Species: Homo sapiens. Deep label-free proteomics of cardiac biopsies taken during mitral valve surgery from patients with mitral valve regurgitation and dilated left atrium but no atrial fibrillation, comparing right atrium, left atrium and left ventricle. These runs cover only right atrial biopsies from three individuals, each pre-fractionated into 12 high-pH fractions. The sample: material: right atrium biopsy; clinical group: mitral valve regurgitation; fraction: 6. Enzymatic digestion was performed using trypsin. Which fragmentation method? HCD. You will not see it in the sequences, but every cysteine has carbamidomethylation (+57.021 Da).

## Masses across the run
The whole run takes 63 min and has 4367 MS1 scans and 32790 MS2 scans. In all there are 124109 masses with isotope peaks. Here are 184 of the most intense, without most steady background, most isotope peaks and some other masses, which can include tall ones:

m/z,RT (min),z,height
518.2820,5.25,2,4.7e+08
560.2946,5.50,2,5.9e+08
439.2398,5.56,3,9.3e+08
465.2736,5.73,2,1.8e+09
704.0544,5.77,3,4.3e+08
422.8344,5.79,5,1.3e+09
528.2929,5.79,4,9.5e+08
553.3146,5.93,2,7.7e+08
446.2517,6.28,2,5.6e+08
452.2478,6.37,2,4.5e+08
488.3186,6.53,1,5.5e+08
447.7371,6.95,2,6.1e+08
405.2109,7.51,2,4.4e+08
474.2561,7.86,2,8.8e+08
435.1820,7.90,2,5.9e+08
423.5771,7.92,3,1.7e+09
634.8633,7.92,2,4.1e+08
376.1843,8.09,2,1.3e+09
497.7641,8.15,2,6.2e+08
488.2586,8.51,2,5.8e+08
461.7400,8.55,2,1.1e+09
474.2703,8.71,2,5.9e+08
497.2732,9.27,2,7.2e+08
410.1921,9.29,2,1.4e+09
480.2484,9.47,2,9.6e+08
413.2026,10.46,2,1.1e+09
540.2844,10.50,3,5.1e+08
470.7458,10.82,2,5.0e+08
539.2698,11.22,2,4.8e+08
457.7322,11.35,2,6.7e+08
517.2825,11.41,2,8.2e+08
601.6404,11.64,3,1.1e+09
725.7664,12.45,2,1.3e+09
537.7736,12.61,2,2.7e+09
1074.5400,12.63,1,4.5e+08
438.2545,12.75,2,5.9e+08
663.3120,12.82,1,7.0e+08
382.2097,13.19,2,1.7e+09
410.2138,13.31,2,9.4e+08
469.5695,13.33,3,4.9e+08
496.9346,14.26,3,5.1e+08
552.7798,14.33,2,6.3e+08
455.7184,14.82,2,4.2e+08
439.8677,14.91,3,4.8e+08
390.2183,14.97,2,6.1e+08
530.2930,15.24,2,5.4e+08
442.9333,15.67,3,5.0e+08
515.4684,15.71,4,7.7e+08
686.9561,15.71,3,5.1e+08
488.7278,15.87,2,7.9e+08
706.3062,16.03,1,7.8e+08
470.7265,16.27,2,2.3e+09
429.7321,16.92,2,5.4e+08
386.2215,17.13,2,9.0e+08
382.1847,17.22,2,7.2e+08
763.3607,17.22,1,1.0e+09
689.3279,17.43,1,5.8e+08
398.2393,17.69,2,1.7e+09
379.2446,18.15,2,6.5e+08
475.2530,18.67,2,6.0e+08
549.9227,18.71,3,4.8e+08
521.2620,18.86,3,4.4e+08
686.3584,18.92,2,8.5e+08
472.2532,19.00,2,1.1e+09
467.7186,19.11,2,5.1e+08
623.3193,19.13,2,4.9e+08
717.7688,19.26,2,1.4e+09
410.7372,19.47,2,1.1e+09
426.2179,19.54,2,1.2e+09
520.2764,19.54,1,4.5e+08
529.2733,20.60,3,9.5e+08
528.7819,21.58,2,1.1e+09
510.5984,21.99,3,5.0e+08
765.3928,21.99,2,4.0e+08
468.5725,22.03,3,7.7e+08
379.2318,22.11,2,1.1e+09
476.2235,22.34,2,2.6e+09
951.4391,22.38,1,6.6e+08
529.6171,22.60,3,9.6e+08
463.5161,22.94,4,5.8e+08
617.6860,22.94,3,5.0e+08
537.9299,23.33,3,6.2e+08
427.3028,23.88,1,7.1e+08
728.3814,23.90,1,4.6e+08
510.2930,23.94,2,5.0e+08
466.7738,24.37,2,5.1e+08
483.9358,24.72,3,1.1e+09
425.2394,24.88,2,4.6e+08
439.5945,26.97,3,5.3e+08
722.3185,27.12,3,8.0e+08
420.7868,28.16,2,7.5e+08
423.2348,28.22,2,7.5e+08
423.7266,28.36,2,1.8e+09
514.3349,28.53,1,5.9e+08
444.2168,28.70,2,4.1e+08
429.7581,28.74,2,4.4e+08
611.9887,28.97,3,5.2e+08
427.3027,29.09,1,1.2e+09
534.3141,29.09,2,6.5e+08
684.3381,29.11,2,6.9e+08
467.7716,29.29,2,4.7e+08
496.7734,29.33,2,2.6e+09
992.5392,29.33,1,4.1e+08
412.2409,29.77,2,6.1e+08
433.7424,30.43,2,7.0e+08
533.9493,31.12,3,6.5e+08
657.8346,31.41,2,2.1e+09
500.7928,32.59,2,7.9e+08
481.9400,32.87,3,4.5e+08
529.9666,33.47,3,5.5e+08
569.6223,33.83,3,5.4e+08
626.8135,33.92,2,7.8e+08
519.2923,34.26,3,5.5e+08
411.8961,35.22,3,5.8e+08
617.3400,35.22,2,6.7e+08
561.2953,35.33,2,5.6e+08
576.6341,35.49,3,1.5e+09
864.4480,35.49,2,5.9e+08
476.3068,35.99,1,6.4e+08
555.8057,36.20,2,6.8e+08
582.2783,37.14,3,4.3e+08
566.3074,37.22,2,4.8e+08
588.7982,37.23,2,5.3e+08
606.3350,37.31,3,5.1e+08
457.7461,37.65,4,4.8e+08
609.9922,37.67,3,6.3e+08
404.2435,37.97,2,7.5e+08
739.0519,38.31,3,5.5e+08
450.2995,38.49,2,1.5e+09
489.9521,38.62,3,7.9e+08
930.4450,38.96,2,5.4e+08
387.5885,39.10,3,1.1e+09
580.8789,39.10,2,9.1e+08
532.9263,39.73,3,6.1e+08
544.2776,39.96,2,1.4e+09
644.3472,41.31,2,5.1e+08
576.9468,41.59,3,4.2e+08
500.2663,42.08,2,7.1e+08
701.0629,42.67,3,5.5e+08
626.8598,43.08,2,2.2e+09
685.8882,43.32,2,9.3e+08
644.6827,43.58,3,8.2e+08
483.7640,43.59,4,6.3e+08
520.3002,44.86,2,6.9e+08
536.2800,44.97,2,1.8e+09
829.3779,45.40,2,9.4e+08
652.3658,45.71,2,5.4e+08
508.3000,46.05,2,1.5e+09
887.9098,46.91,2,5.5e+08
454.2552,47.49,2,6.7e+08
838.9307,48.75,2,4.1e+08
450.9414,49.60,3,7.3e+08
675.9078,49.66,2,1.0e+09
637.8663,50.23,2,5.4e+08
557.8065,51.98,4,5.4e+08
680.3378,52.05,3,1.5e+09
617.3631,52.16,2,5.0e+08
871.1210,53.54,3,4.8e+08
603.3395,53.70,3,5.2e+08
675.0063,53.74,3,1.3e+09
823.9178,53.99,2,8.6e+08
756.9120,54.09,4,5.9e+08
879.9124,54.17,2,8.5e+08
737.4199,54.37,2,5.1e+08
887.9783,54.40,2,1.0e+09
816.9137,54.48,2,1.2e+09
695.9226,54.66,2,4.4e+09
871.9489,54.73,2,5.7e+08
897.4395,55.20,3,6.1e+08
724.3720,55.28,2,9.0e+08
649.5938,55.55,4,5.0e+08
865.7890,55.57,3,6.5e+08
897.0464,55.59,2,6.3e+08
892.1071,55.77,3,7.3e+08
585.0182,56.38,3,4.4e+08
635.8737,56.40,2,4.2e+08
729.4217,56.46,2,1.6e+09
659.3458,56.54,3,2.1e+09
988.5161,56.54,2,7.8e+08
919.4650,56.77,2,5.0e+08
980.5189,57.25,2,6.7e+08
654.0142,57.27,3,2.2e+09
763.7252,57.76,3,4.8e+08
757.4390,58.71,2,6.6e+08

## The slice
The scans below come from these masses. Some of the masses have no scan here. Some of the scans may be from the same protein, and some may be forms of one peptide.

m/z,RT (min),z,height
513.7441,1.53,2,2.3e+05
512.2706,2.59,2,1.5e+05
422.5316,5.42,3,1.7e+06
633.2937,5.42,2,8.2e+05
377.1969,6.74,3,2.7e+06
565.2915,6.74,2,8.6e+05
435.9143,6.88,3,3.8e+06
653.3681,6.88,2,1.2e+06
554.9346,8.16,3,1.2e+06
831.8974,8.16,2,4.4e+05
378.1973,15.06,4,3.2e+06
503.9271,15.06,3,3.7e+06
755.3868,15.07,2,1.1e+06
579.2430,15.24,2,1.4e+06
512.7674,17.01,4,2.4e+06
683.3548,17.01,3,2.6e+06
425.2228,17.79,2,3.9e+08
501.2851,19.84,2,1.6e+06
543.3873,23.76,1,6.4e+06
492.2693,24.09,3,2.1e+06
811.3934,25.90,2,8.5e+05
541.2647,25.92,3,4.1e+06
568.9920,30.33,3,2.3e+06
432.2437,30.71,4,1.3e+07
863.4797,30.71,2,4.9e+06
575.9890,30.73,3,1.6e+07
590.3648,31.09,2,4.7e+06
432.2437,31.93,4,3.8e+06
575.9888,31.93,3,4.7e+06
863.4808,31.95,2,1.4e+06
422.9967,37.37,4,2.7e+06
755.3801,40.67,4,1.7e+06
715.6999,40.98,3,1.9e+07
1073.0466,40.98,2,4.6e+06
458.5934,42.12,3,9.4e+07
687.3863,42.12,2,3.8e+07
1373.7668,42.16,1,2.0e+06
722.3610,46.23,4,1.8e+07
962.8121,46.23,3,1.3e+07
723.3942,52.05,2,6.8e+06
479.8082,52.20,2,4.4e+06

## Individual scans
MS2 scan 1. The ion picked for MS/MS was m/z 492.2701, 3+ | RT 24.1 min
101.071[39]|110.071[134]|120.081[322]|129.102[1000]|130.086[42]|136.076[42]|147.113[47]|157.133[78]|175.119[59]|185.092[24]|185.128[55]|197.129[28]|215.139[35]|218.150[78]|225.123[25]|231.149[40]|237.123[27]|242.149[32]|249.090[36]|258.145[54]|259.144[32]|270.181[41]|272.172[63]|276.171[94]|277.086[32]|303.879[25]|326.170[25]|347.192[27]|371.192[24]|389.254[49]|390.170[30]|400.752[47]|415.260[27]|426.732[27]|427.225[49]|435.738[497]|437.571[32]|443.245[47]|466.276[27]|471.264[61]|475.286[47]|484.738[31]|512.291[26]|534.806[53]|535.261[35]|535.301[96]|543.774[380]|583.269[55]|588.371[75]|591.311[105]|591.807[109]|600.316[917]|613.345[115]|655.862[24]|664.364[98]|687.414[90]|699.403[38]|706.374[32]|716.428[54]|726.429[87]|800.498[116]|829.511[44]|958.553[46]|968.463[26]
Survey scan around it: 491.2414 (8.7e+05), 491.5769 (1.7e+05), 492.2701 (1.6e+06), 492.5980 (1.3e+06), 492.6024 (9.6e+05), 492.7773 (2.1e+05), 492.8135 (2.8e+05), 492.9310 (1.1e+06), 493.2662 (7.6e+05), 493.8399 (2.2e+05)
Matches:
* FKLTDFGHTRPR: 0.99
Source protein: Serine/threonine-protein kinase SBK2 (SBK2, P0C263)
Matched peaks: y1 (175.119) | y2 (272.172) | y7^2+ (435.738) | y9^2+ (543.774) | y10^2+ (600.316) | y11^2+ (664.364) | y11^3+ (443.245) | b2 (276.171) | b3 (389.254) | y4-17 (512.291) | y6-17 (706.374) | y7-18^2+ (426.732) | y7-17^2+ (427.225) | y8-17 (968.463) | y8-17^2+ (484.738) | y9-17^2+ (535.261) | y10-18^2+ (591.311) | y10-17^2+ (591.807) | b2-17 (259.144) | LT-18 internal (197.129) | LT internal (215.139) | immonium H (110.071) | immonium F (120.081)
Probable second peptide in the scan: M[+15.9949]ELQEIQLKEAK (3+, m/z 492.60): y1 (147.113) | y2 (218.150) | b2 (277.086) | y3 (347.192) | b3 (390.170) | y4 (475.286) | y5 (588.371) | y6 (716.428) | y7 (829.511) | y8 (958.553)

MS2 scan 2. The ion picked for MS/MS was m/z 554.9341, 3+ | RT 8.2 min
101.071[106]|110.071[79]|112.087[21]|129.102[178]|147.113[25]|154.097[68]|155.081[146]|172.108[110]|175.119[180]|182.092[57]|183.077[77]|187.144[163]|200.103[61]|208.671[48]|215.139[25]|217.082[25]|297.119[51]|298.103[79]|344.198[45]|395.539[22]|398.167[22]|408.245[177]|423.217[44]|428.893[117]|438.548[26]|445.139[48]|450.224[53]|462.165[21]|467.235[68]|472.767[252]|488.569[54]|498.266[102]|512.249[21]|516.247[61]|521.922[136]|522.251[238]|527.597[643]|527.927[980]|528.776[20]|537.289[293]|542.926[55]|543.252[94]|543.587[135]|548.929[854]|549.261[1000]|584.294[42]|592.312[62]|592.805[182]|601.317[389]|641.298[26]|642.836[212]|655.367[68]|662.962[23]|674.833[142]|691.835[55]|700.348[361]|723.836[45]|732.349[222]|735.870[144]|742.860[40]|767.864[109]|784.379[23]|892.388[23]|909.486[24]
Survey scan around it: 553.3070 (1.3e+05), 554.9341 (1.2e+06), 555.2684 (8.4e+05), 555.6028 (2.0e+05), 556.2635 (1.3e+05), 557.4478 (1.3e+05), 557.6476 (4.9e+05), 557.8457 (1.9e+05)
Matches:
* QADM[+15.9949]QEEKNRIER: 0.99
Source protein: Puromycin-sensitive aminopeptidase (NPEPPS, P55786)
Matched peaks: y1 (175.119) | y5^2+ (344.198) | y6^2+ (408.245) | y7^2+ (472.767) | y8^2+ (537.289) | y9^2+ (601.317) | y10^2+ (674.833) | y10^3+ (450.224) | y11^2+ (732.349) | y11^3+ (488.569) | y12^2+ (767.864) | y12^3+ (512.249) | b2 (200.103) | b4 (462.165) | y8-17^2+ (528.776) | y9-18^2+ (592.312) | y9-17^2+ (592.805) | y10-64^2+ (642.836) | y11-64^2+ (700.348) | y11-17^2+ (723.836) | y12-64^2+ (735.870) | b2-18 (182.092) | b2-17 (183.077) | b3-18 (297.119) | b3-17 (298.103) | b4-64 (398.167) | b4-17 (445.139) | a1 (101.071) | a2 (172.108) | precursor-18^3+ (548.929) | precursor-17^3+ (549.261) | immonium R-17 (112.087)

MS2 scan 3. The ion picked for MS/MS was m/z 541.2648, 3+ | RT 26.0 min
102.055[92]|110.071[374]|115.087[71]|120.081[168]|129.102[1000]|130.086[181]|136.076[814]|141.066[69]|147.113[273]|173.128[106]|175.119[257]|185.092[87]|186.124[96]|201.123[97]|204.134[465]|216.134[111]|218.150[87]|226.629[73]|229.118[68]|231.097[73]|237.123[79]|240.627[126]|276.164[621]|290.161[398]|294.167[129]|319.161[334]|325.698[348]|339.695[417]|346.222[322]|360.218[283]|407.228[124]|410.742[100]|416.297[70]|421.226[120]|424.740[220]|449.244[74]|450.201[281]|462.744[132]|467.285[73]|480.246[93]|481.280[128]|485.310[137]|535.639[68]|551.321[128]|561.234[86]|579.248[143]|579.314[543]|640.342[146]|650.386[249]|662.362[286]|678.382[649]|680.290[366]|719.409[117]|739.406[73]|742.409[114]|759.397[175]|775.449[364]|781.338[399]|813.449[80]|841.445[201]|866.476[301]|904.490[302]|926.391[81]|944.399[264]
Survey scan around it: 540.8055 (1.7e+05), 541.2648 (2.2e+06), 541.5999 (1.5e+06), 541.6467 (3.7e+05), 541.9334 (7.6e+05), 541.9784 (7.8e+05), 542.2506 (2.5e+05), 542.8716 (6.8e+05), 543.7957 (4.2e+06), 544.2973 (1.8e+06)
Matches:
* HRWVVYTTEMN[+0.9840]GK: 0.99
Source protein: NADH dehydrogenase [ubiquinone] 1 alpha subcomplex subunit 12 (NDUFA12, Q9UI09)
Matched peaks: y1 (147.113) | y2 (204.134) | y3 (319.161) | y4 (450.201) | y5 (579.248) | y6 (680.290) | y7 (781.338) | y8 (944.399) | b2 (294.167) | b3 (480.246) | b3^2+ (240.627) | b4 (579.314) | b4^2+ (290.161) | b5 (678.382) | b5^2+ (339.695) | b6 (841.445) | b6^2+ (421.226) | y1-18 (129.102) | y1-17 (130.086) | y2-18 (186.124) | y5-18 (561.234) | y8-18 (926.391) | b7-18^2+ (462.744) | a4 (551.321) | a5 (650.386) | a6 (813.449) | TE internal (231.097) | immonium E (102.055) | immonium H (110.071) | immonium Y (136.076)

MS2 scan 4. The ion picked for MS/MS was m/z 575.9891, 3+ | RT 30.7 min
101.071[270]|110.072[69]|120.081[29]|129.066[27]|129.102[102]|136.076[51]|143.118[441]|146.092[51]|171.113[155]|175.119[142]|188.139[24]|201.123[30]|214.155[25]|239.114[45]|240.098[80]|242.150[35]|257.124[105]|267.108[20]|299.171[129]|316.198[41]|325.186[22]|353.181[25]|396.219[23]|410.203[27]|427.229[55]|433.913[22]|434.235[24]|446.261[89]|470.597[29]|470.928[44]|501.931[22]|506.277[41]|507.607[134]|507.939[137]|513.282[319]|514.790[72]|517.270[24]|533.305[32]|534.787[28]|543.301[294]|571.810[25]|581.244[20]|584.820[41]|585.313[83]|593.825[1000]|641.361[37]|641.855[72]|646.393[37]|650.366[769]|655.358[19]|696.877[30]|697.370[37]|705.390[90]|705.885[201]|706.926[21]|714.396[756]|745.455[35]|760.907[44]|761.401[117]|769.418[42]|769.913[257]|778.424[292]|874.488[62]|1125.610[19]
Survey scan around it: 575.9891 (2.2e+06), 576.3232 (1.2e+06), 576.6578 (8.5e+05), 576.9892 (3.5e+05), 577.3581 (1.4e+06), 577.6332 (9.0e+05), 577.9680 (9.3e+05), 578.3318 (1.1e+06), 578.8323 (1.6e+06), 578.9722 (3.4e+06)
Matches:
* GLQQITGHGGLRGYLR: 0.99
Source protein: NADH dehydrogenase [ubiquinone] 1 alpha subcomplex subunit 12 (NDUFA12, Q9UI09)
Matched peaks: y1 (175.119) | y8^2+ (446.261) | y9^2+ (514.790) | y10^2+ (543.301) | y11^2+ (593.825) | y12^2+ (650.366) | y13^2+ (714.396) | y14^2+ (778.424) | b2 (171.113) | b3 (299.171) | b4 (427.229) | b6 (641.361) | y3-17 (434.235) | y8-17 (874.488) | y9-17^2+ (506.277) | y10-17^2+ (534.787) | y11-18^2+ (584.820) | y11-17^2+ (585.313) | y12-17^2+ (641.855) | y13-18^2+ (705.390) | y13-17^2+ (705.885) | y14-18^2+ (769.418) | y14-17^2+ (769.913) | b4-17 (410.203) | a2 (143.118) | LQ-28 internal (214.155) | LQ internal (242.150) | QQ internal (257.124) | immonium Q (101.071) | immonium H (110.072) | immonium Y (136.076)

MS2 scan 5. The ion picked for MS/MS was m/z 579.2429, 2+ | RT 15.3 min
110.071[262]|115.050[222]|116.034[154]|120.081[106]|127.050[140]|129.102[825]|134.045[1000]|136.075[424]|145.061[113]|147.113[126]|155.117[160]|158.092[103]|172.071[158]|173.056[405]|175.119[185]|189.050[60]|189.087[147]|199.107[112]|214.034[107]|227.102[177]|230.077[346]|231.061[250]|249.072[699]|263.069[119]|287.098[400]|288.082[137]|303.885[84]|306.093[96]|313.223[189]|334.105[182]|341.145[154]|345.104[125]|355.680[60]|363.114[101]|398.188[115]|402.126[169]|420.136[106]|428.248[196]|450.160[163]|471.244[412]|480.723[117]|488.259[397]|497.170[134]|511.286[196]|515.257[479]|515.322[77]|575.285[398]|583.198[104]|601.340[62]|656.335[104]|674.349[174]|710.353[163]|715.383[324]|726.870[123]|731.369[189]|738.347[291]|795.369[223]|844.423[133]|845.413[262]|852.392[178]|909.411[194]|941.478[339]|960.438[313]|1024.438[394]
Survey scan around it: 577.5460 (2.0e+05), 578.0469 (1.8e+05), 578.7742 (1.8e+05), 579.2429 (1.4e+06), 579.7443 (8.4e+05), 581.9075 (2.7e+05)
Matches:
* KLADM[+15.9949]YGGGDD: 0.99
Source protein: Cadherin-2 (CDH2, P19022)
Matched peaks: y1 (134.045) | y2 (249.072) | y3 (306.093) | y4 (363.114) | y5 (420.136) | y6 (583.198) | b3 (313.223) | b4 (428.248) | b5 (575.285) | b6 (738.347) | b7 (795.369) | b7^2+ (398.188) | b8 (852.392) | b9 (909.411) | b10 (1024.438) | y1-18 (116.034) | y2-18 (231.061) | y3-18 (288.082) | y4-18 (345.104) | y5-18 (402.126) | b5-64 (511.286) | b6-64 (674.349) | b7-64 (731.369) | b9-64 (845.413) | b10-64 (960.438) | a6 (710.353) | GGG internal (172.071) | GGD internal (230.077) | GGGD internal (287.098) | ADM[+15.9949] internal (334.105) | ADM[+15.9949]Y internal (497.170) | immonium Y (136.075)

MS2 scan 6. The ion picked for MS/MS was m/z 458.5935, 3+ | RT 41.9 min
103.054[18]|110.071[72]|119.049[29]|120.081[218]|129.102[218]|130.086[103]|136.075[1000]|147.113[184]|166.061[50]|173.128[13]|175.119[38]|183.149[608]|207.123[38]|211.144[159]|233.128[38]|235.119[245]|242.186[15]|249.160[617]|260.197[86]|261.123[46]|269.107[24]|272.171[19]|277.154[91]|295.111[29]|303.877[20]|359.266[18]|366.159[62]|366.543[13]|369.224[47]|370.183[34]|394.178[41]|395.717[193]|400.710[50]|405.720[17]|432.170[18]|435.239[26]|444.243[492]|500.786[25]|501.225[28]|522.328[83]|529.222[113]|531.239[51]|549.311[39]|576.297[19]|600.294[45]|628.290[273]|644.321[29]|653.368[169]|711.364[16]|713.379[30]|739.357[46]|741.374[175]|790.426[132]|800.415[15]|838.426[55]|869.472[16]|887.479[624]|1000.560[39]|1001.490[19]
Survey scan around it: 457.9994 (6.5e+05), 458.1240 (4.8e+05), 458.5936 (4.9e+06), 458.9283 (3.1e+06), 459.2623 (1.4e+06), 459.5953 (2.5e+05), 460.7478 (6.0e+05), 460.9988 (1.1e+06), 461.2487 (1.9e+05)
Matches:
* IYPLPHMYVIK: 0.99
Source protein: Succinate dehydrogenase [ubiquinone] iron-sulfur subunit, mitochondrial (SDHB, P21912)
Matched peaks: y1 (147.113) | y2 (260.197) | y3 (359.266) | y4 (522.328) | y5 (653.368) | y6 (790.426) | y6^2+ (395.717) | y7 (887.479) | y7^2+ (444.243) | y8 (1000.560) | y8^2+ (500.786) | y9^2+ (549.311) | y9^3+ (366.543) | b2 (277.154) | y1-18 (129.102) | y1-17 (130.086) | y2-18 (242.186) | a2 (249.160) | PL-28 internal (183.149) | PH-28 internal (207.123) | PL internal (211.144) | YP-28 internal (233.128) | PH internal (235.119) | YP internal (261.123) | HM internal (269.107) | MY internal (295.111) | PHM internal (366.159) | MYV internal (394.178) | HMY internal (432.170) | PHMY internal (529.222) | HMYV internal (531.239) | PLPHM internal (576.297) | PHMYV internal (628.290) | PLPHMY internal (739.357) | PHMYVI internal (741.374) | immonium H (110.071) | immonium Y (136.075)

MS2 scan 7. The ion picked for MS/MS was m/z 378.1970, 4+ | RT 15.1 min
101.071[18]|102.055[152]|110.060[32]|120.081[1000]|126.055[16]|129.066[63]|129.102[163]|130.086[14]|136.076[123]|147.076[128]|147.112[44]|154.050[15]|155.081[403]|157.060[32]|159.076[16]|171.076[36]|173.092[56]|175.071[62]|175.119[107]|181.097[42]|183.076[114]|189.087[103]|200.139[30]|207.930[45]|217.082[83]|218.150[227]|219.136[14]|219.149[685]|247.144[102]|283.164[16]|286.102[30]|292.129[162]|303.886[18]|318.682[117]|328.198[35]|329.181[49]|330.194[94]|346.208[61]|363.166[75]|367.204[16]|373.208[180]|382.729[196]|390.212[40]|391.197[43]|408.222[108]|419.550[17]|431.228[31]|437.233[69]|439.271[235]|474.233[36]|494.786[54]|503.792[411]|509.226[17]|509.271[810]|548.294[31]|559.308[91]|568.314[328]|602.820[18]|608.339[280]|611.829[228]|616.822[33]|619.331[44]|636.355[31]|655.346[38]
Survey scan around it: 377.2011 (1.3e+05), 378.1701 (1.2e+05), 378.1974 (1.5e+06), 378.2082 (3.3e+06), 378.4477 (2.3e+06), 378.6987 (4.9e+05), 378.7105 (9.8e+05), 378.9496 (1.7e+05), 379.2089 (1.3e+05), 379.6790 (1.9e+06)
Matches:
* EASSEELKAAYRR: 0.99
Source protein: DnaJ homolog subfamily C member 11 (DNAJC11, Q9NVH1)
Matched peaks: y1 (175.119) | y4^2+ (283.164) | y5 (636.355) | y5^2+ (318.682) | y6^2+ (382.729) | y7^2+ (439.271) | y8^2+ (503.792) | y9^2+ (568.314) | y10^2+ (611.829) | y10^3+ (408.222) | y11^2+ (655.346) | y11^3+ (437.233) | y4-17 (548.294) | y5-17 (619.331) | y8-18^2+ (494.786) | y9-18^2+ (559.308) | y10-18^2+ (602.820) | b2-18 (183.076) | a1 (102.055) | a2 (173.092) | immonium Y (136.076)

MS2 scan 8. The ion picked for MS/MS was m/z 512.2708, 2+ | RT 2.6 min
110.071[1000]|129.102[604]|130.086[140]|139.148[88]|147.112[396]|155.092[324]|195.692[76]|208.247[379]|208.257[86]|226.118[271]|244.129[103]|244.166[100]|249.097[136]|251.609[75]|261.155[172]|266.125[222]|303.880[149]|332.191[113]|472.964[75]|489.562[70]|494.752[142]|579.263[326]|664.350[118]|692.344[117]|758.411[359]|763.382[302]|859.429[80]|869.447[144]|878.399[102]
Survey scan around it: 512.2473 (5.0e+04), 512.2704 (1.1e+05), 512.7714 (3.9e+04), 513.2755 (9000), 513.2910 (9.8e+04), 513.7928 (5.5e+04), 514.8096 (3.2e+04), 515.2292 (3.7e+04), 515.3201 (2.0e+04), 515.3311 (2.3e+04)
Matches:
* HQGQQLANK: 0.99
Source protein: Rho GTPase-activating protein 5 (ARHGAP5, Q13017)
Matched peaks: y1 (147.112) | y2 (261.155) | y3 (332.191) | y7 (758.411) | b2 (266.125) | b5 (579.263) | b6 (692.344) | b7 (763.382) | y1-18 (129.102) | y1-17 (130.086) | y2-17 (244.129) | y8-17 (869.447) | b2-17 (249.097) | a6 (664.350) | immonium H (110.071)

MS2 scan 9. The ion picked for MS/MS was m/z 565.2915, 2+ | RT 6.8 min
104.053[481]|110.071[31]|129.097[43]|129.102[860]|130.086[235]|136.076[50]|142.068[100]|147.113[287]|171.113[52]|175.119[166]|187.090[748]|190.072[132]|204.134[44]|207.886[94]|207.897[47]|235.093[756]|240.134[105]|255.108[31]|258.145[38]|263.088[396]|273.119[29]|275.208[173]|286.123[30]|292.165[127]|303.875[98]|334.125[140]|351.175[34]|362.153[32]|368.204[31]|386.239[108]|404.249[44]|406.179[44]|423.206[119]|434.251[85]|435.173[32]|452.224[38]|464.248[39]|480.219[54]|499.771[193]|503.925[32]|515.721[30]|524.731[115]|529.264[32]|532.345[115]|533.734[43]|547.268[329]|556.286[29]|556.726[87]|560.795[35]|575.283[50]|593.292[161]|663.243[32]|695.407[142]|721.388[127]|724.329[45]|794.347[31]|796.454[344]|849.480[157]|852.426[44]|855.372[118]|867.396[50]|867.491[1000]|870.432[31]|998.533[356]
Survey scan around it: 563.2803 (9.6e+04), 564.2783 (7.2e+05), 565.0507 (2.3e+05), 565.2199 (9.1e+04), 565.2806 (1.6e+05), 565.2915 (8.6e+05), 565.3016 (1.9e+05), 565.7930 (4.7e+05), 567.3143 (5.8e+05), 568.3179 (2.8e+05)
Matches:
* MMATYKEKK: 0.99
Source protein: Succinate dehydrogenase [ubiquinone] iron-sulfur subunit, mitochondrial (SDHB, P21912)
Matched peaks: y1 (147.113) | y2 (275.208) | y3 (404.249) | y4 (532.345) | y5 (695.407) | y6 (796.454) | y7 (867.491) | y7^2+ (434.251) | y8 (998.533) | y8^2+ (499.771) | b2 (263.088) | b3 (334.125) | b4 (435.173) | b7 (855.372) | y1-18 (129.102) | y1-17 (130.086) | y3-18 (386.239) | y7-18 (849.480) | a2 (235.093) | precursor-18^2+ (556.286) | KE-18 internal (240.134) | KE internal (258.145) | YK internal (292.165) | ATYK internal (464.248) | immonium M (104.053) | immonium Y (136.076)

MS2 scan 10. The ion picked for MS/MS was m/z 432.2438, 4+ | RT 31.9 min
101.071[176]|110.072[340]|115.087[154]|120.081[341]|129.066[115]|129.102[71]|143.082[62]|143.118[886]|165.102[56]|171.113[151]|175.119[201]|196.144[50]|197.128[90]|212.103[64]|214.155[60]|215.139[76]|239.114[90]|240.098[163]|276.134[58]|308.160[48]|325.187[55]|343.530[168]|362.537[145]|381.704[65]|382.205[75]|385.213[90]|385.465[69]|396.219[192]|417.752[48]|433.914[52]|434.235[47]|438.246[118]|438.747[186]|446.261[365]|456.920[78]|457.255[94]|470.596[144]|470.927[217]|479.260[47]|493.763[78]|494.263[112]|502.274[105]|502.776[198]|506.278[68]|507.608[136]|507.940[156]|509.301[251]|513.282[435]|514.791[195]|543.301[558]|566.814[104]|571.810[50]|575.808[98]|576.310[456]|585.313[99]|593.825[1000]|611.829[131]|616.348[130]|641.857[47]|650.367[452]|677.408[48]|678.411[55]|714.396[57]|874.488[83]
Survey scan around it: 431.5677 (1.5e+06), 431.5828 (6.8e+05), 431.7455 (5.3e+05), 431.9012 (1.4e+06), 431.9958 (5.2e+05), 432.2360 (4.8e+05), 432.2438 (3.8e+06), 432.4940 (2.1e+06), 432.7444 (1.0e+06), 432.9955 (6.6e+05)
Same neutral mass as scan 4, at another charge. Shared peaks include that scan's b2, y1, y8^2+, y9^2+, y10^2+, y11^2+, y12^2+ and y13^2+.
Matches:
* GLQQITGHGGLRGYLR: 0.99
Source protein: NADH dehydrogenase [ubiquinone] 1 alpha subcomplex subunit 12 (NDUFA12, Q9UI09)
Matched peaks: y1 (175.119) | y7^2+ (417.752) | y8^2+ (446.261) | y9^2+ (514.791) | y9^3+ (343.530) | y10^2+ (543.301) | y10^3+ (362.537) | y11^2+ (593.825) | y11^3+ (396.219) | y12^2+ (650.367) | y12^3+ (433.914) | y13^2+ (714.396) | b2 (171.113) | y3-17 (434.235) | y8-17 (874.488) | y9-17^2+ (506.278) | y11-17^2+ (585.313) | y12-17^2+ (641.857) | a2 (143.118) | IT-18 internal (197.128) | IT internal (215.139) | immonium Q (101.071) | immonium H (110.072)

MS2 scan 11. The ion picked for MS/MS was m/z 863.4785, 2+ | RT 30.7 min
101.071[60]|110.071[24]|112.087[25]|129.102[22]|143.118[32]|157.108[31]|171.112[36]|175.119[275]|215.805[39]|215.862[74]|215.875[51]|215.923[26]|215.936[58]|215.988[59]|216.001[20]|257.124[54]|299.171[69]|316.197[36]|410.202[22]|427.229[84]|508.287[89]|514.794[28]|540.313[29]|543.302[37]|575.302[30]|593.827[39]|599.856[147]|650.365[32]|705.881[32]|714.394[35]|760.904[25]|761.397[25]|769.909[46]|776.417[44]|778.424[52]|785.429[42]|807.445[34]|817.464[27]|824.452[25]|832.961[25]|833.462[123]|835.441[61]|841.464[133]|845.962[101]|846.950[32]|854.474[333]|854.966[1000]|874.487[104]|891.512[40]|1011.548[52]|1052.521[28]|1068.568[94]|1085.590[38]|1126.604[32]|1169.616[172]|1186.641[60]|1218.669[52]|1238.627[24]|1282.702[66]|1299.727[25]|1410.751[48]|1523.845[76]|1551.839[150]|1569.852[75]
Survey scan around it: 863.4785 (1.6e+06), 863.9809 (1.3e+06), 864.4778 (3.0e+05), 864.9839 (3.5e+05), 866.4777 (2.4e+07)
Same neutral mass as scan 4, at another charge and at about the same time. Shared peaks include that scan's b4, y1, y9^2+, y10^2+, y11^2+, y12^2+, y13^2+ and y14^2+.
Matches:
* GLQQITGHGGLRGYLR: 0.99
Source protein: NADH dehydrogenase [ubiquinone] 1 alpha subcomplex subunit 12 (NDUFA12, Q9UI09)
Matched peaks: y1 (175.119) | y4 (508.287) | y8 (891.512) | y9^2+ (514.794) | y10 (1085.590) | y10^2+ (543.302) | y11 (1186.641) | y11^2+ (593.827) | y12 (1299.727) | y12^2+ (650.365) | y13^2+ (714.394) | y14^2+ (778.424) | b2 (171.112) | b3 (299.171) | b4 (427.229) | b5 (540.313) | b8 (835.441) | b12 (1218.669) | b15 (1551.839) | b15^2+ (776.417) | y1-18 (157.108) | y7-17 (817.464) | y8-17 (874.487) | y9-17 (1011.548) | y10-17 (1068.568) | y11-17 (1169.616) | y12-17 (1282.702) | y13-17 (1410.751) | y13-17^2+ (705.881) | y14-17^2+ (769.909) | b4-17 (410.202) | a2 (143.118) | a8 (807.445) | a15 (1523.845) | precursor-18^2+ (854.474) | precursor-17^2+ (854.966) | QQ internal (257.124) | immonium Q (101.071) | immonium H (110.071) | immonium R-17 (112.087)

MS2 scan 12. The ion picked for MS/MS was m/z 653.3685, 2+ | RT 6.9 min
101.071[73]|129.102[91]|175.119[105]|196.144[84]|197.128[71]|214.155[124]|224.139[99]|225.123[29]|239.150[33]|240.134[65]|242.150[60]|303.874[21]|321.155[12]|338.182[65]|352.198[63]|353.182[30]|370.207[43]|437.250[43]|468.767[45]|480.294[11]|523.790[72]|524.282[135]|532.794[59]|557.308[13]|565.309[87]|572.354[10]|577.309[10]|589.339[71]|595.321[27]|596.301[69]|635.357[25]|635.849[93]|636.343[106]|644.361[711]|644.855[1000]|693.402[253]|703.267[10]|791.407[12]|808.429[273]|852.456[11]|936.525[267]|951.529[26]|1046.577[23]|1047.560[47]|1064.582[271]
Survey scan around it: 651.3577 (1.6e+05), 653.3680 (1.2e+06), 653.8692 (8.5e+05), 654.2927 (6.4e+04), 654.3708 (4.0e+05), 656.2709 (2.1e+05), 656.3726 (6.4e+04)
Matches:
* QLQKDKQVYR: 0.99
Source protein: Guanine nucleotide-binding protein G(s) subunit alpha isoforms short (GNAS, P63092)
Matched peaks: y1 (175.119) | y2 (338.182) | y3 (437.250) | y4 (565.309) | y5 (693.402) | y6 (808.429) | y7 (936.525) | y7^2+ (468.767) | y8 (1064.582) | y8^2+ (532.794) | y9^2+ (589.339) | b2 (242.150) | b3 (370.207) | y2-17 (321.155) | y6-17 (791.407) | y8-18 (1046.577) | y8-17 (1047.560) | y8-18^2+ (523.790) | y8-17^2+ (524.282) | b2-18 (224.139) | b2-17 (225.123) | b3-18 (352.198) | b3-17 (353.182) | b4-18 (480.294) | b5-18 (595.321) | b5-17 (596.301) | b7-17 (852.456) | b8-17 (951.529) | b9-18^2+ (557.308) | a1 (101.071) | a2 (214.155) | precursor-18^2+ (644.361) | precursor-17^2+ (644.855)

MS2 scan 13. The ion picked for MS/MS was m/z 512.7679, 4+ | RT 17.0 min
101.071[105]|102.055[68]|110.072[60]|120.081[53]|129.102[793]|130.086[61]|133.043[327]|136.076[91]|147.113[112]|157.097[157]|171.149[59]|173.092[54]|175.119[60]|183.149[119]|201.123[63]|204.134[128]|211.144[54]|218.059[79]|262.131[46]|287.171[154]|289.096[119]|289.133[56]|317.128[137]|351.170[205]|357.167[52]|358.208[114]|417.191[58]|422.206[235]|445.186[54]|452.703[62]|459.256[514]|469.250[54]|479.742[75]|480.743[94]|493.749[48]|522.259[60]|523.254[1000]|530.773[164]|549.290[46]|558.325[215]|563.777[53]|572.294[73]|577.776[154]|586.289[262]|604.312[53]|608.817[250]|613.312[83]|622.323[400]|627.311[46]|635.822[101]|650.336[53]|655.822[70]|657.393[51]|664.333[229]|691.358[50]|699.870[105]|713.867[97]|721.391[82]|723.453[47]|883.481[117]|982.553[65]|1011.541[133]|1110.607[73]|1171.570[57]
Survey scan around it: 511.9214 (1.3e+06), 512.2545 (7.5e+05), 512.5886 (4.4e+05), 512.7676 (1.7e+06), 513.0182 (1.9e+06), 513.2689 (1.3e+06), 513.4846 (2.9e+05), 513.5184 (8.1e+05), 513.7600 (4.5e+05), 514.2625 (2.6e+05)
Matches:
* GVCGACKKPIAGQVVTAM[+15.9949]GK: 0.99
Source protein: Paxillin (PXN, P49023)
Matched peaks: y1 (147.113) | y2 (204.134) | y3 (351.170) | y4 (422.206) | y5 (523.254) | y5^2+ (262.131) | y6 (622.323) | y7 (721.391) | b2 (157.097) | b3 (317.128) | b5 (445.186) | b13^2+ (664.333) | b14^2+ (713.867) | y1-17 (130.086) | y3-64 (287.171) | y4-64 (358.208) | y5-64 (459.256) | y6-64 (558.325) | y6-18 (604.312) | y7-64 (657.393) | y10-17^2+ (480.743) | b13-17^2+ (655.822) | a2 (129.102) | a3 (289.133) | a5 (417.191) | TA internal (173.092) | PI-28 internal (183.149) | VT internal (201.123) | PI internal (211.144) | CG internal (218.059) | CGA internal (289.096) | immonium Q (101.071) | immonium C(cam) (133.043)

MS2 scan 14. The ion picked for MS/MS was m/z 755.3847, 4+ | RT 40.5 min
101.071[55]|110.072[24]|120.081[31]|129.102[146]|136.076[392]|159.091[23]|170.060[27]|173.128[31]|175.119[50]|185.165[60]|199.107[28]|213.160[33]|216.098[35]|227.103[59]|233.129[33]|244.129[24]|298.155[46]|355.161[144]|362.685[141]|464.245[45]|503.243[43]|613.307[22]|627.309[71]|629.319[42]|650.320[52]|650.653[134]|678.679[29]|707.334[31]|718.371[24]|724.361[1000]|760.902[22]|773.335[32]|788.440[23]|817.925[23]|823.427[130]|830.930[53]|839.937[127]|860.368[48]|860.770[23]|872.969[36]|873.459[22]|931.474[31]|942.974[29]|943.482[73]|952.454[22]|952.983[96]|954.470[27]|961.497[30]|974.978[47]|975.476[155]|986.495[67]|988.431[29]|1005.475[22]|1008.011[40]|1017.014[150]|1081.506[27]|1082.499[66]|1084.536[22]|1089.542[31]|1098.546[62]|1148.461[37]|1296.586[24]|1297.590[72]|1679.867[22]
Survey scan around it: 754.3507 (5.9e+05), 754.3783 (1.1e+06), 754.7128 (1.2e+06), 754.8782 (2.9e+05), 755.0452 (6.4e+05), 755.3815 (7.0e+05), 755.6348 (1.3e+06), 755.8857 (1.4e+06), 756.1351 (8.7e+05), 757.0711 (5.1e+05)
Matches:
* KFIW[+3.9949]TNHKFNVTGTPEQYVPYSTTR: 0.35
* another sequence or form: 0.65
Source protein: NADH dehydrogenase [ubiquinone] 1 alpha subcomplex subunit 12 (NDUFA12, Q9UI09), if the peptide is right
Matched peaks: y1 (175.119) | y4 (464.245) | y5 (627.309) | y6 (724.361) | y6^2+ (362.685) | y7 (823.427) | y8 (986.495) | b7 (931.474) | b12^2+ (760.902) | b14^2+ (839.937) | b16^2+ (952.983) | b17^2+ (1017.014) | b18^2+ (1098.546) | y6-17 (707.334) | b14-18^2+ (830.930) | b17-18^2+ (1008.011) | b18-18^2+ (1089.542) | TP internal (199.107) | TN internal (216.098) | PE internal (227.103) | PEQ internal (355.161) | immonium Q (101.071) | immonium H (110.072) | immonium F (120.081) | immonium Y (136.076) | immonium W (159.091)

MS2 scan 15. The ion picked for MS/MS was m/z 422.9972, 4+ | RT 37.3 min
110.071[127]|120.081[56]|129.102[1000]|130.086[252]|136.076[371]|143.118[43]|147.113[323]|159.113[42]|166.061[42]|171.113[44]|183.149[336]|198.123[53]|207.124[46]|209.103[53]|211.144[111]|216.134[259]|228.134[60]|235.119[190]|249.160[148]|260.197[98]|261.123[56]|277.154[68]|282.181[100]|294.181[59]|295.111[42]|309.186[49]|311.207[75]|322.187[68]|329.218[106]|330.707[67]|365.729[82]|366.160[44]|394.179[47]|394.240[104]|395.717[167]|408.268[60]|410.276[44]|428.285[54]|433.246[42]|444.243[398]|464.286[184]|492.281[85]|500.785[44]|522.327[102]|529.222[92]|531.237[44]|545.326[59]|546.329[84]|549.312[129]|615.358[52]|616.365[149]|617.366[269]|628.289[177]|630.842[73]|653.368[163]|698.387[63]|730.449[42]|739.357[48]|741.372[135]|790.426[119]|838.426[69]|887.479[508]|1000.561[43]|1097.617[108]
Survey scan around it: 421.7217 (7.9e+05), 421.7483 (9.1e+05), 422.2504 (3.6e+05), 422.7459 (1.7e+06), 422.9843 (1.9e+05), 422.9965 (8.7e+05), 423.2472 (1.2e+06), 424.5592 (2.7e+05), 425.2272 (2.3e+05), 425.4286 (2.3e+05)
Matches:
* VSKIYPLPHMYVIK at M+1: 0.99
Source protein: Succinate dehydrogenase [ubiquinone] iron-sulfur subunit, mitochondrial (SDHB, P21912)
Matched peaks: y1 (147.113) | y2 (260.197) | y4 (522.327) | y5 (653.368) | y6 (790.426) | y6^2+ (395.717) | y7 (887.479) | y7^2+ (444.243) | y8 (1000.561) | y8^2+ (500.785) | y9 (1097.617) | y9^2+ (549.312) | y10^2+ (630.842) | b4 (428.285) | y1-18 (129.102) | y1-17 (130.086) | b4-18 (410.276) | a2 (159.113) | SKI-18 internal (311.207) | SKI internal (329.218) | PHM internal (366.160) | MYV internal (394.179) | SKIY internal (492.281) | PHMY internal (529.222) | HMYV internal (531.237) | PHMYV internal (628.289) | PLPHMY internal (739.357) | PHMYVI internal (741.372) | immonium H (110.071) | immonium Y (136.076)

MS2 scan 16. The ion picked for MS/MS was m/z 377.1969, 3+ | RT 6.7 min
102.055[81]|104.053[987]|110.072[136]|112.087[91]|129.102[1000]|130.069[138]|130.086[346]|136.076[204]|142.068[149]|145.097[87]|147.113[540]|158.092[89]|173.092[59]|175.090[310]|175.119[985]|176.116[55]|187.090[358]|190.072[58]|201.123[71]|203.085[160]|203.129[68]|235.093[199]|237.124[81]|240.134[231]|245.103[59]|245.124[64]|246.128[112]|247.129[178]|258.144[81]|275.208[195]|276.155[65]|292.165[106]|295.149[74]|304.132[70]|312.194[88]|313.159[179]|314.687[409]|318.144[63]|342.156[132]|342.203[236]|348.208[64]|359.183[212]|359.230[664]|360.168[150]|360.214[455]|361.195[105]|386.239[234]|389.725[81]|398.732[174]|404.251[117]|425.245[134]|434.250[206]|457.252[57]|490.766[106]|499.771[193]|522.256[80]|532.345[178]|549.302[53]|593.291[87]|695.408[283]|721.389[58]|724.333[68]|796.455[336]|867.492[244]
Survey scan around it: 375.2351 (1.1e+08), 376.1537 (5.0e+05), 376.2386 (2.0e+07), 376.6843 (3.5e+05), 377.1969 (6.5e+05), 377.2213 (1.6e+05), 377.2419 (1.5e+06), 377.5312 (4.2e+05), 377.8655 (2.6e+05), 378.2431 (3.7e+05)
Same neutral mass as scan 9, in a different charge state and at about the same time. Shared peaks include that scan's y2, y3, y4, y5, y6, y7, y7^2+ and y8^2+.
Matches:
* MMATYKEKK: 0.99
Source protein: Succinate dehydrogenase [ubiquinone] iron-sulfur subunit, mitochondrial (SDHB, P21912)
Matched peaks: y1 (147.113) | y2 (275.208) | y3 (404.251) | y4 (532.345) | y5 (695.408) | y5^2+ (348.208) | y6 (796.455) | y6^2+ (398.732) | y7 (867.492) | y7^2+ (434.250) | y8^2+ (499.771) | y1-18 (129.102) | y1-17 (130.086) | y3-18 (386.239) | y6-18^2+ (389.725) | y7-18^2+ (425.245) | y8-18^2+ (490.766) | a2 (235.093) | MAT internal (304.132) | TYKE internal (522.256) | YKEK internal (549.302) | immonium E (102.055) | immonium M (104.053) | immonium Y (136.076)

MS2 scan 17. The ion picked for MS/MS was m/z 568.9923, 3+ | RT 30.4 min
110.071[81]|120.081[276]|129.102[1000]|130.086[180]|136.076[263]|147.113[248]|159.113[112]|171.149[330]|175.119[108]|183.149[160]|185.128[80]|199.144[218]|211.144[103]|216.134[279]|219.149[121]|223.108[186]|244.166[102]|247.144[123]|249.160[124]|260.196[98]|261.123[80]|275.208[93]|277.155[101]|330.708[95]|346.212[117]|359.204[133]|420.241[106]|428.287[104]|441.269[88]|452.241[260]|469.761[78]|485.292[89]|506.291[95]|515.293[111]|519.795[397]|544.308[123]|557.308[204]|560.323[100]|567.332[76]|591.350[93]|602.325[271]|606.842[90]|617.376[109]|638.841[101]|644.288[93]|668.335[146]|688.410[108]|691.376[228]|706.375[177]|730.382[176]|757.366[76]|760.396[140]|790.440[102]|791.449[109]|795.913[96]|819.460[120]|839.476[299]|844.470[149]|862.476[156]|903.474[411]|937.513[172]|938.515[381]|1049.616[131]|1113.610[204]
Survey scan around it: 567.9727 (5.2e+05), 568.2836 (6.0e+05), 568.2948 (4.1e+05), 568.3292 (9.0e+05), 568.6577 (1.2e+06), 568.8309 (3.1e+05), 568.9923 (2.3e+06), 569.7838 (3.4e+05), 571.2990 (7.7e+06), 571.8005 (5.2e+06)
Matches:
* VSKIYPLPHM[+15.9949]YVIK at M+1: 0.75
* VSKIYPLP[+15.9949]HMYVIK at M+1: 0.10
* another sequence or form: 0.15
Source protein: Succinate dehydrogenase [ubiquinone] iron-sulfur subunit, mitochondrial (SDHB, P21912)
Matched peaks for the leading candidate: y1 (147.113) | y2 (260.196) | y7 (903.474) | y7^2+ (452.241) | y9 (1113.610) | y9^2+ (557.308) | y10^2+ (638.841) | b4 (428.287) | b5 (591.350) | y1-18 (129.102) | y1-17 (130.086) | y7-64 (839.476) | y7-64^2+ (420.241) | y9-64 (1049.616) | y10-64^2+ (606.842) | a2 (159.113) | PHM[+15.9949]YV internal (644.288) | PHM[+15.9949]YVI internal (757.366) | immonium H (110.071) | immonium Y (136.076)

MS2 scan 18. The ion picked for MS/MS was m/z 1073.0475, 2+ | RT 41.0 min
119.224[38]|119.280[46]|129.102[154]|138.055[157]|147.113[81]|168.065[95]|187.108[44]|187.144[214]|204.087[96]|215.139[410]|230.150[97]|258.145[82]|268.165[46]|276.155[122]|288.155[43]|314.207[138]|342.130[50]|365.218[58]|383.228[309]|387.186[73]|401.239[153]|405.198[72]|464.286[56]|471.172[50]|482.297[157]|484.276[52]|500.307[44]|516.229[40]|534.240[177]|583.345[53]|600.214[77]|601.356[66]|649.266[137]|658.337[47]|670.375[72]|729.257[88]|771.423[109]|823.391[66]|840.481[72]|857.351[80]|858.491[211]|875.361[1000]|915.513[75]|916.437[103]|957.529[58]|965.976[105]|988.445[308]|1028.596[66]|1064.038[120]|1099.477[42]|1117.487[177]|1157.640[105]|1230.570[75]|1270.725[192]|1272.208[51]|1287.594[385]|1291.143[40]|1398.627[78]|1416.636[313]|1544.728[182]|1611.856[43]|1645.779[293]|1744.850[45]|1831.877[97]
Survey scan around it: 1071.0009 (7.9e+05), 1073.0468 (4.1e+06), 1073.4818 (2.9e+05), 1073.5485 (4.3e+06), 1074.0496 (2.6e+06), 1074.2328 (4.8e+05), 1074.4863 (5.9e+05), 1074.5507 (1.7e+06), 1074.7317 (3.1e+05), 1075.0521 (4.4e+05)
Matches:
* TLVSVTKEGLELPEDEEEK: 0.99
Source protein: Heat shock protein HSP 90-alpha (HSP90AA1, P07900)
Matched peaks: y1 (147.113) | y2 (276.155) | y3 (405.198) | y4 (534.240) | y5 (649.266) | y7 (875.361) | y8 (988.445) | y9 (1117.487) | y10 (1230.570) | y11 (1287.594) | y12 (1416.636) | y13 (1544.728) | y14 (1645.779) | y14^2+ (823.391) | y15 (1744.850) | y16 (1831.877) | y16^2+ (916.437) | y17^2+ (965.976) | b2 (215.139) | b3 (314.207) | b4 (401.239) | b5 (500.307) | b6 (601.356) | b8 (858.491) | b9 (915.513) | b10 (1028.596) | b11 (1157.640) | b12 (1270.725) | b15 (1611.856) | y1-18 (129.102) | y2-18 (258.145) | y3-18 (387.186) | y4-18 (516.229) | y7-18 (857.351) | y9-18 (1099.477) | y12-18 (1398.627) | b4-18 (383.228) | b5-18 (482.297) | b6-18 (583.345) | b8-18 (840.481) | a2 (187.144) | precursor-18^2+ (1064.038) | VS internal (187.108) | TK internal (230.150) | SVT internal (288.155) | PED internal (342.130) | PEDE internal (471.172) | PEDEE internal (600.214) | PEDEEE internal (729.257)

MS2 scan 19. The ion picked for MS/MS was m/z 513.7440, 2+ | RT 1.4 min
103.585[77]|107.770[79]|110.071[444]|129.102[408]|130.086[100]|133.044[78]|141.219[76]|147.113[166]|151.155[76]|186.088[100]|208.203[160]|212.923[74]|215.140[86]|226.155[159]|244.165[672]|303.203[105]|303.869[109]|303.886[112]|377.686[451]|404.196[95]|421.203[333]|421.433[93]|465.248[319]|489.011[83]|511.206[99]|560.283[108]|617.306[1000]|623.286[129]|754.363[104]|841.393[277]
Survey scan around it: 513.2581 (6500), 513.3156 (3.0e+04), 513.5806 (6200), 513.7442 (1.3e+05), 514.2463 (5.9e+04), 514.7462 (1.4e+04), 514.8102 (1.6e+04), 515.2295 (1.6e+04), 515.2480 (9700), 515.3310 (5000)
Matches:
* ANSHGGVCPK: 0.99
Source protein: Disintegrin and metalloproteinase domain-containing protein 17 (ADAM17, P78536)
Matched peaks: y1 (147.113) | y2 (244.165) | y3 (404.196) | y5 (560.283) | y6 (617.306) | y7 (754.363) | y7^2+ (377.686) | y8 (841.393) | y8^2+ (421.203) | b2 (186.088) | b7 (623.286) | y1-18 (129.102) | y1-17 (130.086) | y2-18 (226.155) | immonium H (110.071) | immonium C(cam) (133.044)

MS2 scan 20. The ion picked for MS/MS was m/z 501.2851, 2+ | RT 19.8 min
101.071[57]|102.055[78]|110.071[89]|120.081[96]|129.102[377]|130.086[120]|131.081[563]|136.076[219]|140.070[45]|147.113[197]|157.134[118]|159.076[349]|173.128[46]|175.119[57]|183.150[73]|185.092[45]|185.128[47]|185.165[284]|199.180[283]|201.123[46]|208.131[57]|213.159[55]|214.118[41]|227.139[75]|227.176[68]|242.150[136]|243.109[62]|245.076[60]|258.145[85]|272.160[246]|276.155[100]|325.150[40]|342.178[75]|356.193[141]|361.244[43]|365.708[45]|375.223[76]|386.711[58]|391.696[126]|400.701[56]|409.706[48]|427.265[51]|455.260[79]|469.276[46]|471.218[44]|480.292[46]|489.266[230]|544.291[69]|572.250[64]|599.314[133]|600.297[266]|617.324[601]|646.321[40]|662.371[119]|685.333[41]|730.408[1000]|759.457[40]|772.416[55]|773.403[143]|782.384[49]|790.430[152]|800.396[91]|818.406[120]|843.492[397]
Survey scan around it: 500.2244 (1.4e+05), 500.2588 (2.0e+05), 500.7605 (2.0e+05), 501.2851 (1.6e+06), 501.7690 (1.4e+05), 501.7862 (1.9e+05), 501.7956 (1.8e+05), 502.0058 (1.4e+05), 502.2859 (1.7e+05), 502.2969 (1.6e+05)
Matches:
* SAIIQNVEK: 0.99
Source protein: 1-phosphatidylinositol 4,5-bisphosphate phosphodiesterase gamma-1 (PLCG1, P19174)
Matched peaks: y1 (147.113) | y2 (276.155) | y3 (375.223) | y4 (489.266) | y5 (617.324) | y6 (730.408) | y6^2+ (365.708) | y7 (843.492) | b2 (159.076) | b3 (272.160) | y1-18 (129.102) | y1-17 (130.086) | y2-18 (258.145) | y5-18 (599.314) | y5-17 (600.297) | a2 (131.081) | AI-28 internal (157.134) | AI internal (185.128) | II-28 internal (199.180) | NV internal (214.118) | II internal (227.176) | IQ internal (242.150) | QN internal (243.109) | QNV internal (342.178) | IQN internal (356.193) | IQNV internal (455.260) | IIQN internal (469.276) | QNVE internal (471.218) | immonium Q (101.071) | immonium E (102.055)

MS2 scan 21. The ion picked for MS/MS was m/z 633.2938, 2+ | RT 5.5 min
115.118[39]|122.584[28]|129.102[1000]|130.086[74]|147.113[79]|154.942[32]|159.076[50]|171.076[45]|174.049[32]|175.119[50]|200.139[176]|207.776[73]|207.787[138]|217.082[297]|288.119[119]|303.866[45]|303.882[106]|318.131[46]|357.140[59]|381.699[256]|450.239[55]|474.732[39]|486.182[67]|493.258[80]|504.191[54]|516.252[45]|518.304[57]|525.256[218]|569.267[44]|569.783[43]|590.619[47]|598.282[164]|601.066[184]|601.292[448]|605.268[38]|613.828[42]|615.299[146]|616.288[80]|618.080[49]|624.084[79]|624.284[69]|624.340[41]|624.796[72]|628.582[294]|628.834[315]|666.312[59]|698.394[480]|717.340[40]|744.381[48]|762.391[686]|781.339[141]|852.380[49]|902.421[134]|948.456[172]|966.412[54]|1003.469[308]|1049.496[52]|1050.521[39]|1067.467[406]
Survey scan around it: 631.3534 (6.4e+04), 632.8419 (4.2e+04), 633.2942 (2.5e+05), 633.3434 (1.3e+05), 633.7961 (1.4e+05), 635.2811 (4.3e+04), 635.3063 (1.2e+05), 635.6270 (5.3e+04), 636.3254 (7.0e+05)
Matches:
* TDTGEPM[+15.9949]GRGTK: 0.90
Source protein: Heat shock protein HSP 90-alpha (HSP90AA1, P07900)
Matched peaks: y1 (147.113) | y5 (518.304) | y7 (762.391) | y7^2+ (381.699) | y9 (948.456) | y9^2+ (474.732) | y10 (1049.496) | y10^2+ (525.256) | b2 (217.082) | b3 (318.131) | b5 (504.191) | y1-18 (129.102) | y1-17 (130.086) | y7-64 (698.394) | y7-18 (744.381) | y10-64^2+ (493.258) | y10-18^2+ (516.252) | b4-18 (357.140) | b5-18 (486.182) | precursor-64^2+ (601.292) | precursor-18^2+ (624.284) | TGE internal (288.119) | PM[+15.9949]GRGT internal (616.288)

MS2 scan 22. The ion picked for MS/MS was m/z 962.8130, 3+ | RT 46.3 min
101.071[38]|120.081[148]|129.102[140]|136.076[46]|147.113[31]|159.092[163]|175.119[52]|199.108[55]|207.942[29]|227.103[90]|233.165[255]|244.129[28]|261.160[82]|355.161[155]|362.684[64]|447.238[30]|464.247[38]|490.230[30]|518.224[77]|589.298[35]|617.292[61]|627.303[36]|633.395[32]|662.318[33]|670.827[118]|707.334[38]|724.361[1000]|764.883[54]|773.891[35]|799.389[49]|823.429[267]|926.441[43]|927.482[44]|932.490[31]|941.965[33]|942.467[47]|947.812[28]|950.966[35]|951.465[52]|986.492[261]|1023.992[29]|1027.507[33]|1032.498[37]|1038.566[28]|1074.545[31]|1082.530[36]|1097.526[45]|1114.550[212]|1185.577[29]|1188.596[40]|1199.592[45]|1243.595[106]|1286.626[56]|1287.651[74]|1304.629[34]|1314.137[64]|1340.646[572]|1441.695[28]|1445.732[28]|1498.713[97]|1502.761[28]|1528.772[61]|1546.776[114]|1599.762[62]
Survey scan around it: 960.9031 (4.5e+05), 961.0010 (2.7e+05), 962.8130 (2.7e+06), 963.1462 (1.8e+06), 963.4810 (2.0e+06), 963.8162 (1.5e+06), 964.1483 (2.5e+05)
Matches:
* FIWTNHKFNVTGTPEQYVPYSTTR: 0.99
Source protein: NADH dehydrogenase [ubiquinone] 1 alpha subcomplex subunit 12 (NDUFA12, Q9UI09)
Matched peaks: y1 (175.119) | y4 (464.247) | y5 (627.303) | y6 (724.361) | y6^2+ (362.684) | y7 (823.429) | y8 (986.492) | y9 (1114.550) | y10 (1243.595) | y11 (1340.646) | y11^2+ (670.827) | y12 (1441.695) | y13 (1498.713) | y14 (1599.762) | b2 (261.160) | b3 (447.238) | b6 (799.389) | b7 (927.482) | b8 (1074.545) | b9 (1188.596) | b10 (1287.651) | b12 (1445.732) | b13 (1546.776) | b13^2+ (773.891) | b16^2+ (950.966) | b17^2+ (1032.498) | y6-17 (707.334) | y9-17 (1097.526) | y22-18^2+ (1304.629) | b13-18 (1528.772) | b13-18^2+ (764.883) | b16-18^2+ (941.965) | b17-17^2+ (1023.992) | a2 (233.165) | TP internal (199.108) | PE internal (227.103) | PEQ internal (355.161) | PEQY internal (518.224) | PEQYV internal (617.292) | immonium Q (101.071) | immonium F (120.081) | immonium Y (136.076) | immonium W (159.092) | b16-18^2+ isotope (942.467) | b16^2+ isotope (951.465)

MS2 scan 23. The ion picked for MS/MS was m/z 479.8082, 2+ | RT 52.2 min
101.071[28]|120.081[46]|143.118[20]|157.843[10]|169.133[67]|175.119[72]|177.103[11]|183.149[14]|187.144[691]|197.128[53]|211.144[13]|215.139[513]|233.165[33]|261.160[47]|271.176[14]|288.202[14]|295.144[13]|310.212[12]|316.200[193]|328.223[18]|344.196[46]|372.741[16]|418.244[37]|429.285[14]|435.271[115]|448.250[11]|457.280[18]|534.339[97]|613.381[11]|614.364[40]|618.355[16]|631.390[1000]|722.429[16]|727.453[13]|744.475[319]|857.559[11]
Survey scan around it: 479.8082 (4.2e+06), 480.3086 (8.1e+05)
Matches:
* TLLPVFLR: 0.99
Source protein: NLR family member X1 (NLRX1, Q86UT6)
Matched peaks: y1 (175.119) | y2 (288.202) | y3 (435.271) | y4 (534.339) | y5 (631.390) | y5^2+ (316.200) | y6 (744.475) | y6^2+ (372.741) | y7 (857.559) | y7^2+ (429.285) | b2 (215.139) | b3 (328.223) | y2-17 (271.176) | y3-17 (418.244) | y5-17 (614.364) | y6-17 (727.453) | b2-18 (197.128) | b3-18 (310.212) | a2 (187.144) | LP-28 internal (183.149) | LP internal (211.144) | FL-28 internal (233.165) | FL internal (261.160) | PVF internal (344.196) | LPVF internal (457.280) | immonium F (120.081)

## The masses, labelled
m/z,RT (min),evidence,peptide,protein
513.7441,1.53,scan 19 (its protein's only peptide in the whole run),ANSHGGVCPK,ADAM17 (rests on one peptide)
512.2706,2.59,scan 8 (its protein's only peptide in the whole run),HQGQQLANK,ARHGAP5 (rests on one peptide)
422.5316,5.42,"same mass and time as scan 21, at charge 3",TDTGEPM[+15.9949]GRGTK,HSP90AA1
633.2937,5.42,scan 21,TDTGEPM[+15.9949]GRGTK,HSP90AA1
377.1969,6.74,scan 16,MMATYKEKK,SDHB
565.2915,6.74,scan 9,MMATYKEKK,SDHB
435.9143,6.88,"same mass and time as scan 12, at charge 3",QLQKDKQVYR,GNAS
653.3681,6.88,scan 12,QLQKDKQVYR,GNAS
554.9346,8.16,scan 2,QADM[+15.9949]QEEKNRIER,NPEPPS
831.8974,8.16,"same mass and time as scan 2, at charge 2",QADM[+15.9949]QEEKNRIER,NPEPPS
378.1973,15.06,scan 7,EASSEELKAAYRR,DNAJC11
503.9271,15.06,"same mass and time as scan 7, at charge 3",EASSEELKAAYRR,DNAJC11
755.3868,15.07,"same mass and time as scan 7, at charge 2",EASSEELKAAYRR,DNAJC11
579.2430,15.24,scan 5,KLADM[+15.9949]YGGGDD,CDH2
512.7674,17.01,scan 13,GVCGACKKPIAGQVVTAM[+15.9949]GK,PXN
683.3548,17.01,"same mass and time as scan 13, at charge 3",GVCGACKKPIAGQVVTAM[+15.9949]GK,PXN
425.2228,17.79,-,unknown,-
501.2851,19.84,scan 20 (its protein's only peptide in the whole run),SAIIQNVEK,PLCG1 (rests on one peptide)
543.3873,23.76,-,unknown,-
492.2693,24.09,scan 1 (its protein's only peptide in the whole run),FKLTDFGHTRPR,SBK2 (rests on one peptide)
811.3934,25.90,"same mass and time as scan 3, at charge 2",HRWVVYTTEMN[+0.9840]GK,NDUFA12
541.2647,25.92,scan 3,HRWVVYTTEMN[+0.9840]GK,NDUFA12
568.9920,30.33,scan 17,VSKIYPLPHM[+15.9949]YVIK at M+1 (site uncertain),SDHB
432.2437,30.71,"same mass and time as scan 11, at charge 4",GLQQITGHGGLRGYLR,NDUFA12
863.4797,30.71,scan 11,GLQQITGHGGLRGYLR,NDUFA12
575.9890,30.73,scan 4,GLQQITGHGGLRGYLR,NDUFA12
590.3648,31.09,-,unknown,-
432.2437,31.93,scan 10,GLQQITGHGGLRGYLR,NDUFA12
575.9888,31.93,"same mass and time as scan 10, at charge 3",GLQQITGHGGLRGYLR,NDUFA12
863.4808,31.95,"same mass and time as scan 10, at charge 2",GLQQITGHGGLRGYLR,NDUFA12
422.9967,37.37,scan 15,VSKIYPLPHMYVIK at M+1,SDHB
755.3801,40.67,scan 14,KFIW[+3.9949]TNHKFNVTGTPEQYVPYSTTR (only a guess),"NDUFA12, if the peptide is right"
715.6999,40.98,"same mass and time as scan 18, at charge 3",TLVSVTKEGLELPEDEEEK,HSP90AA1
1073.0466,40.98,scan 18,TLVSVTKEGLELPEDEEEK,HSP90AA1
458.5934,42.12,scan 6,IYPLPHMYVIK,SDHB
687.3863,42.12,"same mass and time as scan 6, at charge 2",IYPLPHMYVIK,SDHB
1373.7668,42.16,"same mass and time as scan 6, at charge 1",IYPLPHMYVIK,SDHB
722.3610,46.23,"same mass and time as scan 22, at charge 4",FIWTNHKFNVTGTPEQYVPYSTTR,NDUFA12
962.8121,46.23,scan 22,FIWTNHKFNVTGTPEQYVPYSTTR,NDUFA12
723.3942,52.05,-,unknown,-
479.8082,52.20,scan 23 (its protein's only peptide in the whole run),TLLPVFLR,NLRX1 (rests on one peptide)

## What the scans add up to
- Scans 3, 4, 10, 11 and 22: 3 peptides of NADH dehydrogenase [ubiquinone] 1 alpha subcomplex subunit 12 (NDUFA12, Q9UI09). These scans cover residues 10-25, 59-71 and 108-131 of its 145 residues. Scan 14 may belong here too.
- Scans 6, 9, 15, 16 and 17: 3 peptides of Succinate dehydrogenase [ubiquinone] iron-sulfur subunit, mitochondrial (SDHB, P21912). These scans cover residues 124-137 and 269-277 of its 280 residues.
- Scans 18 and 21: 2 peptides of Heat shock protein HSP 90-alpha (HSP90AA1, P07900). These scans cover residues 174-185 and 540-558 of its 732 residues.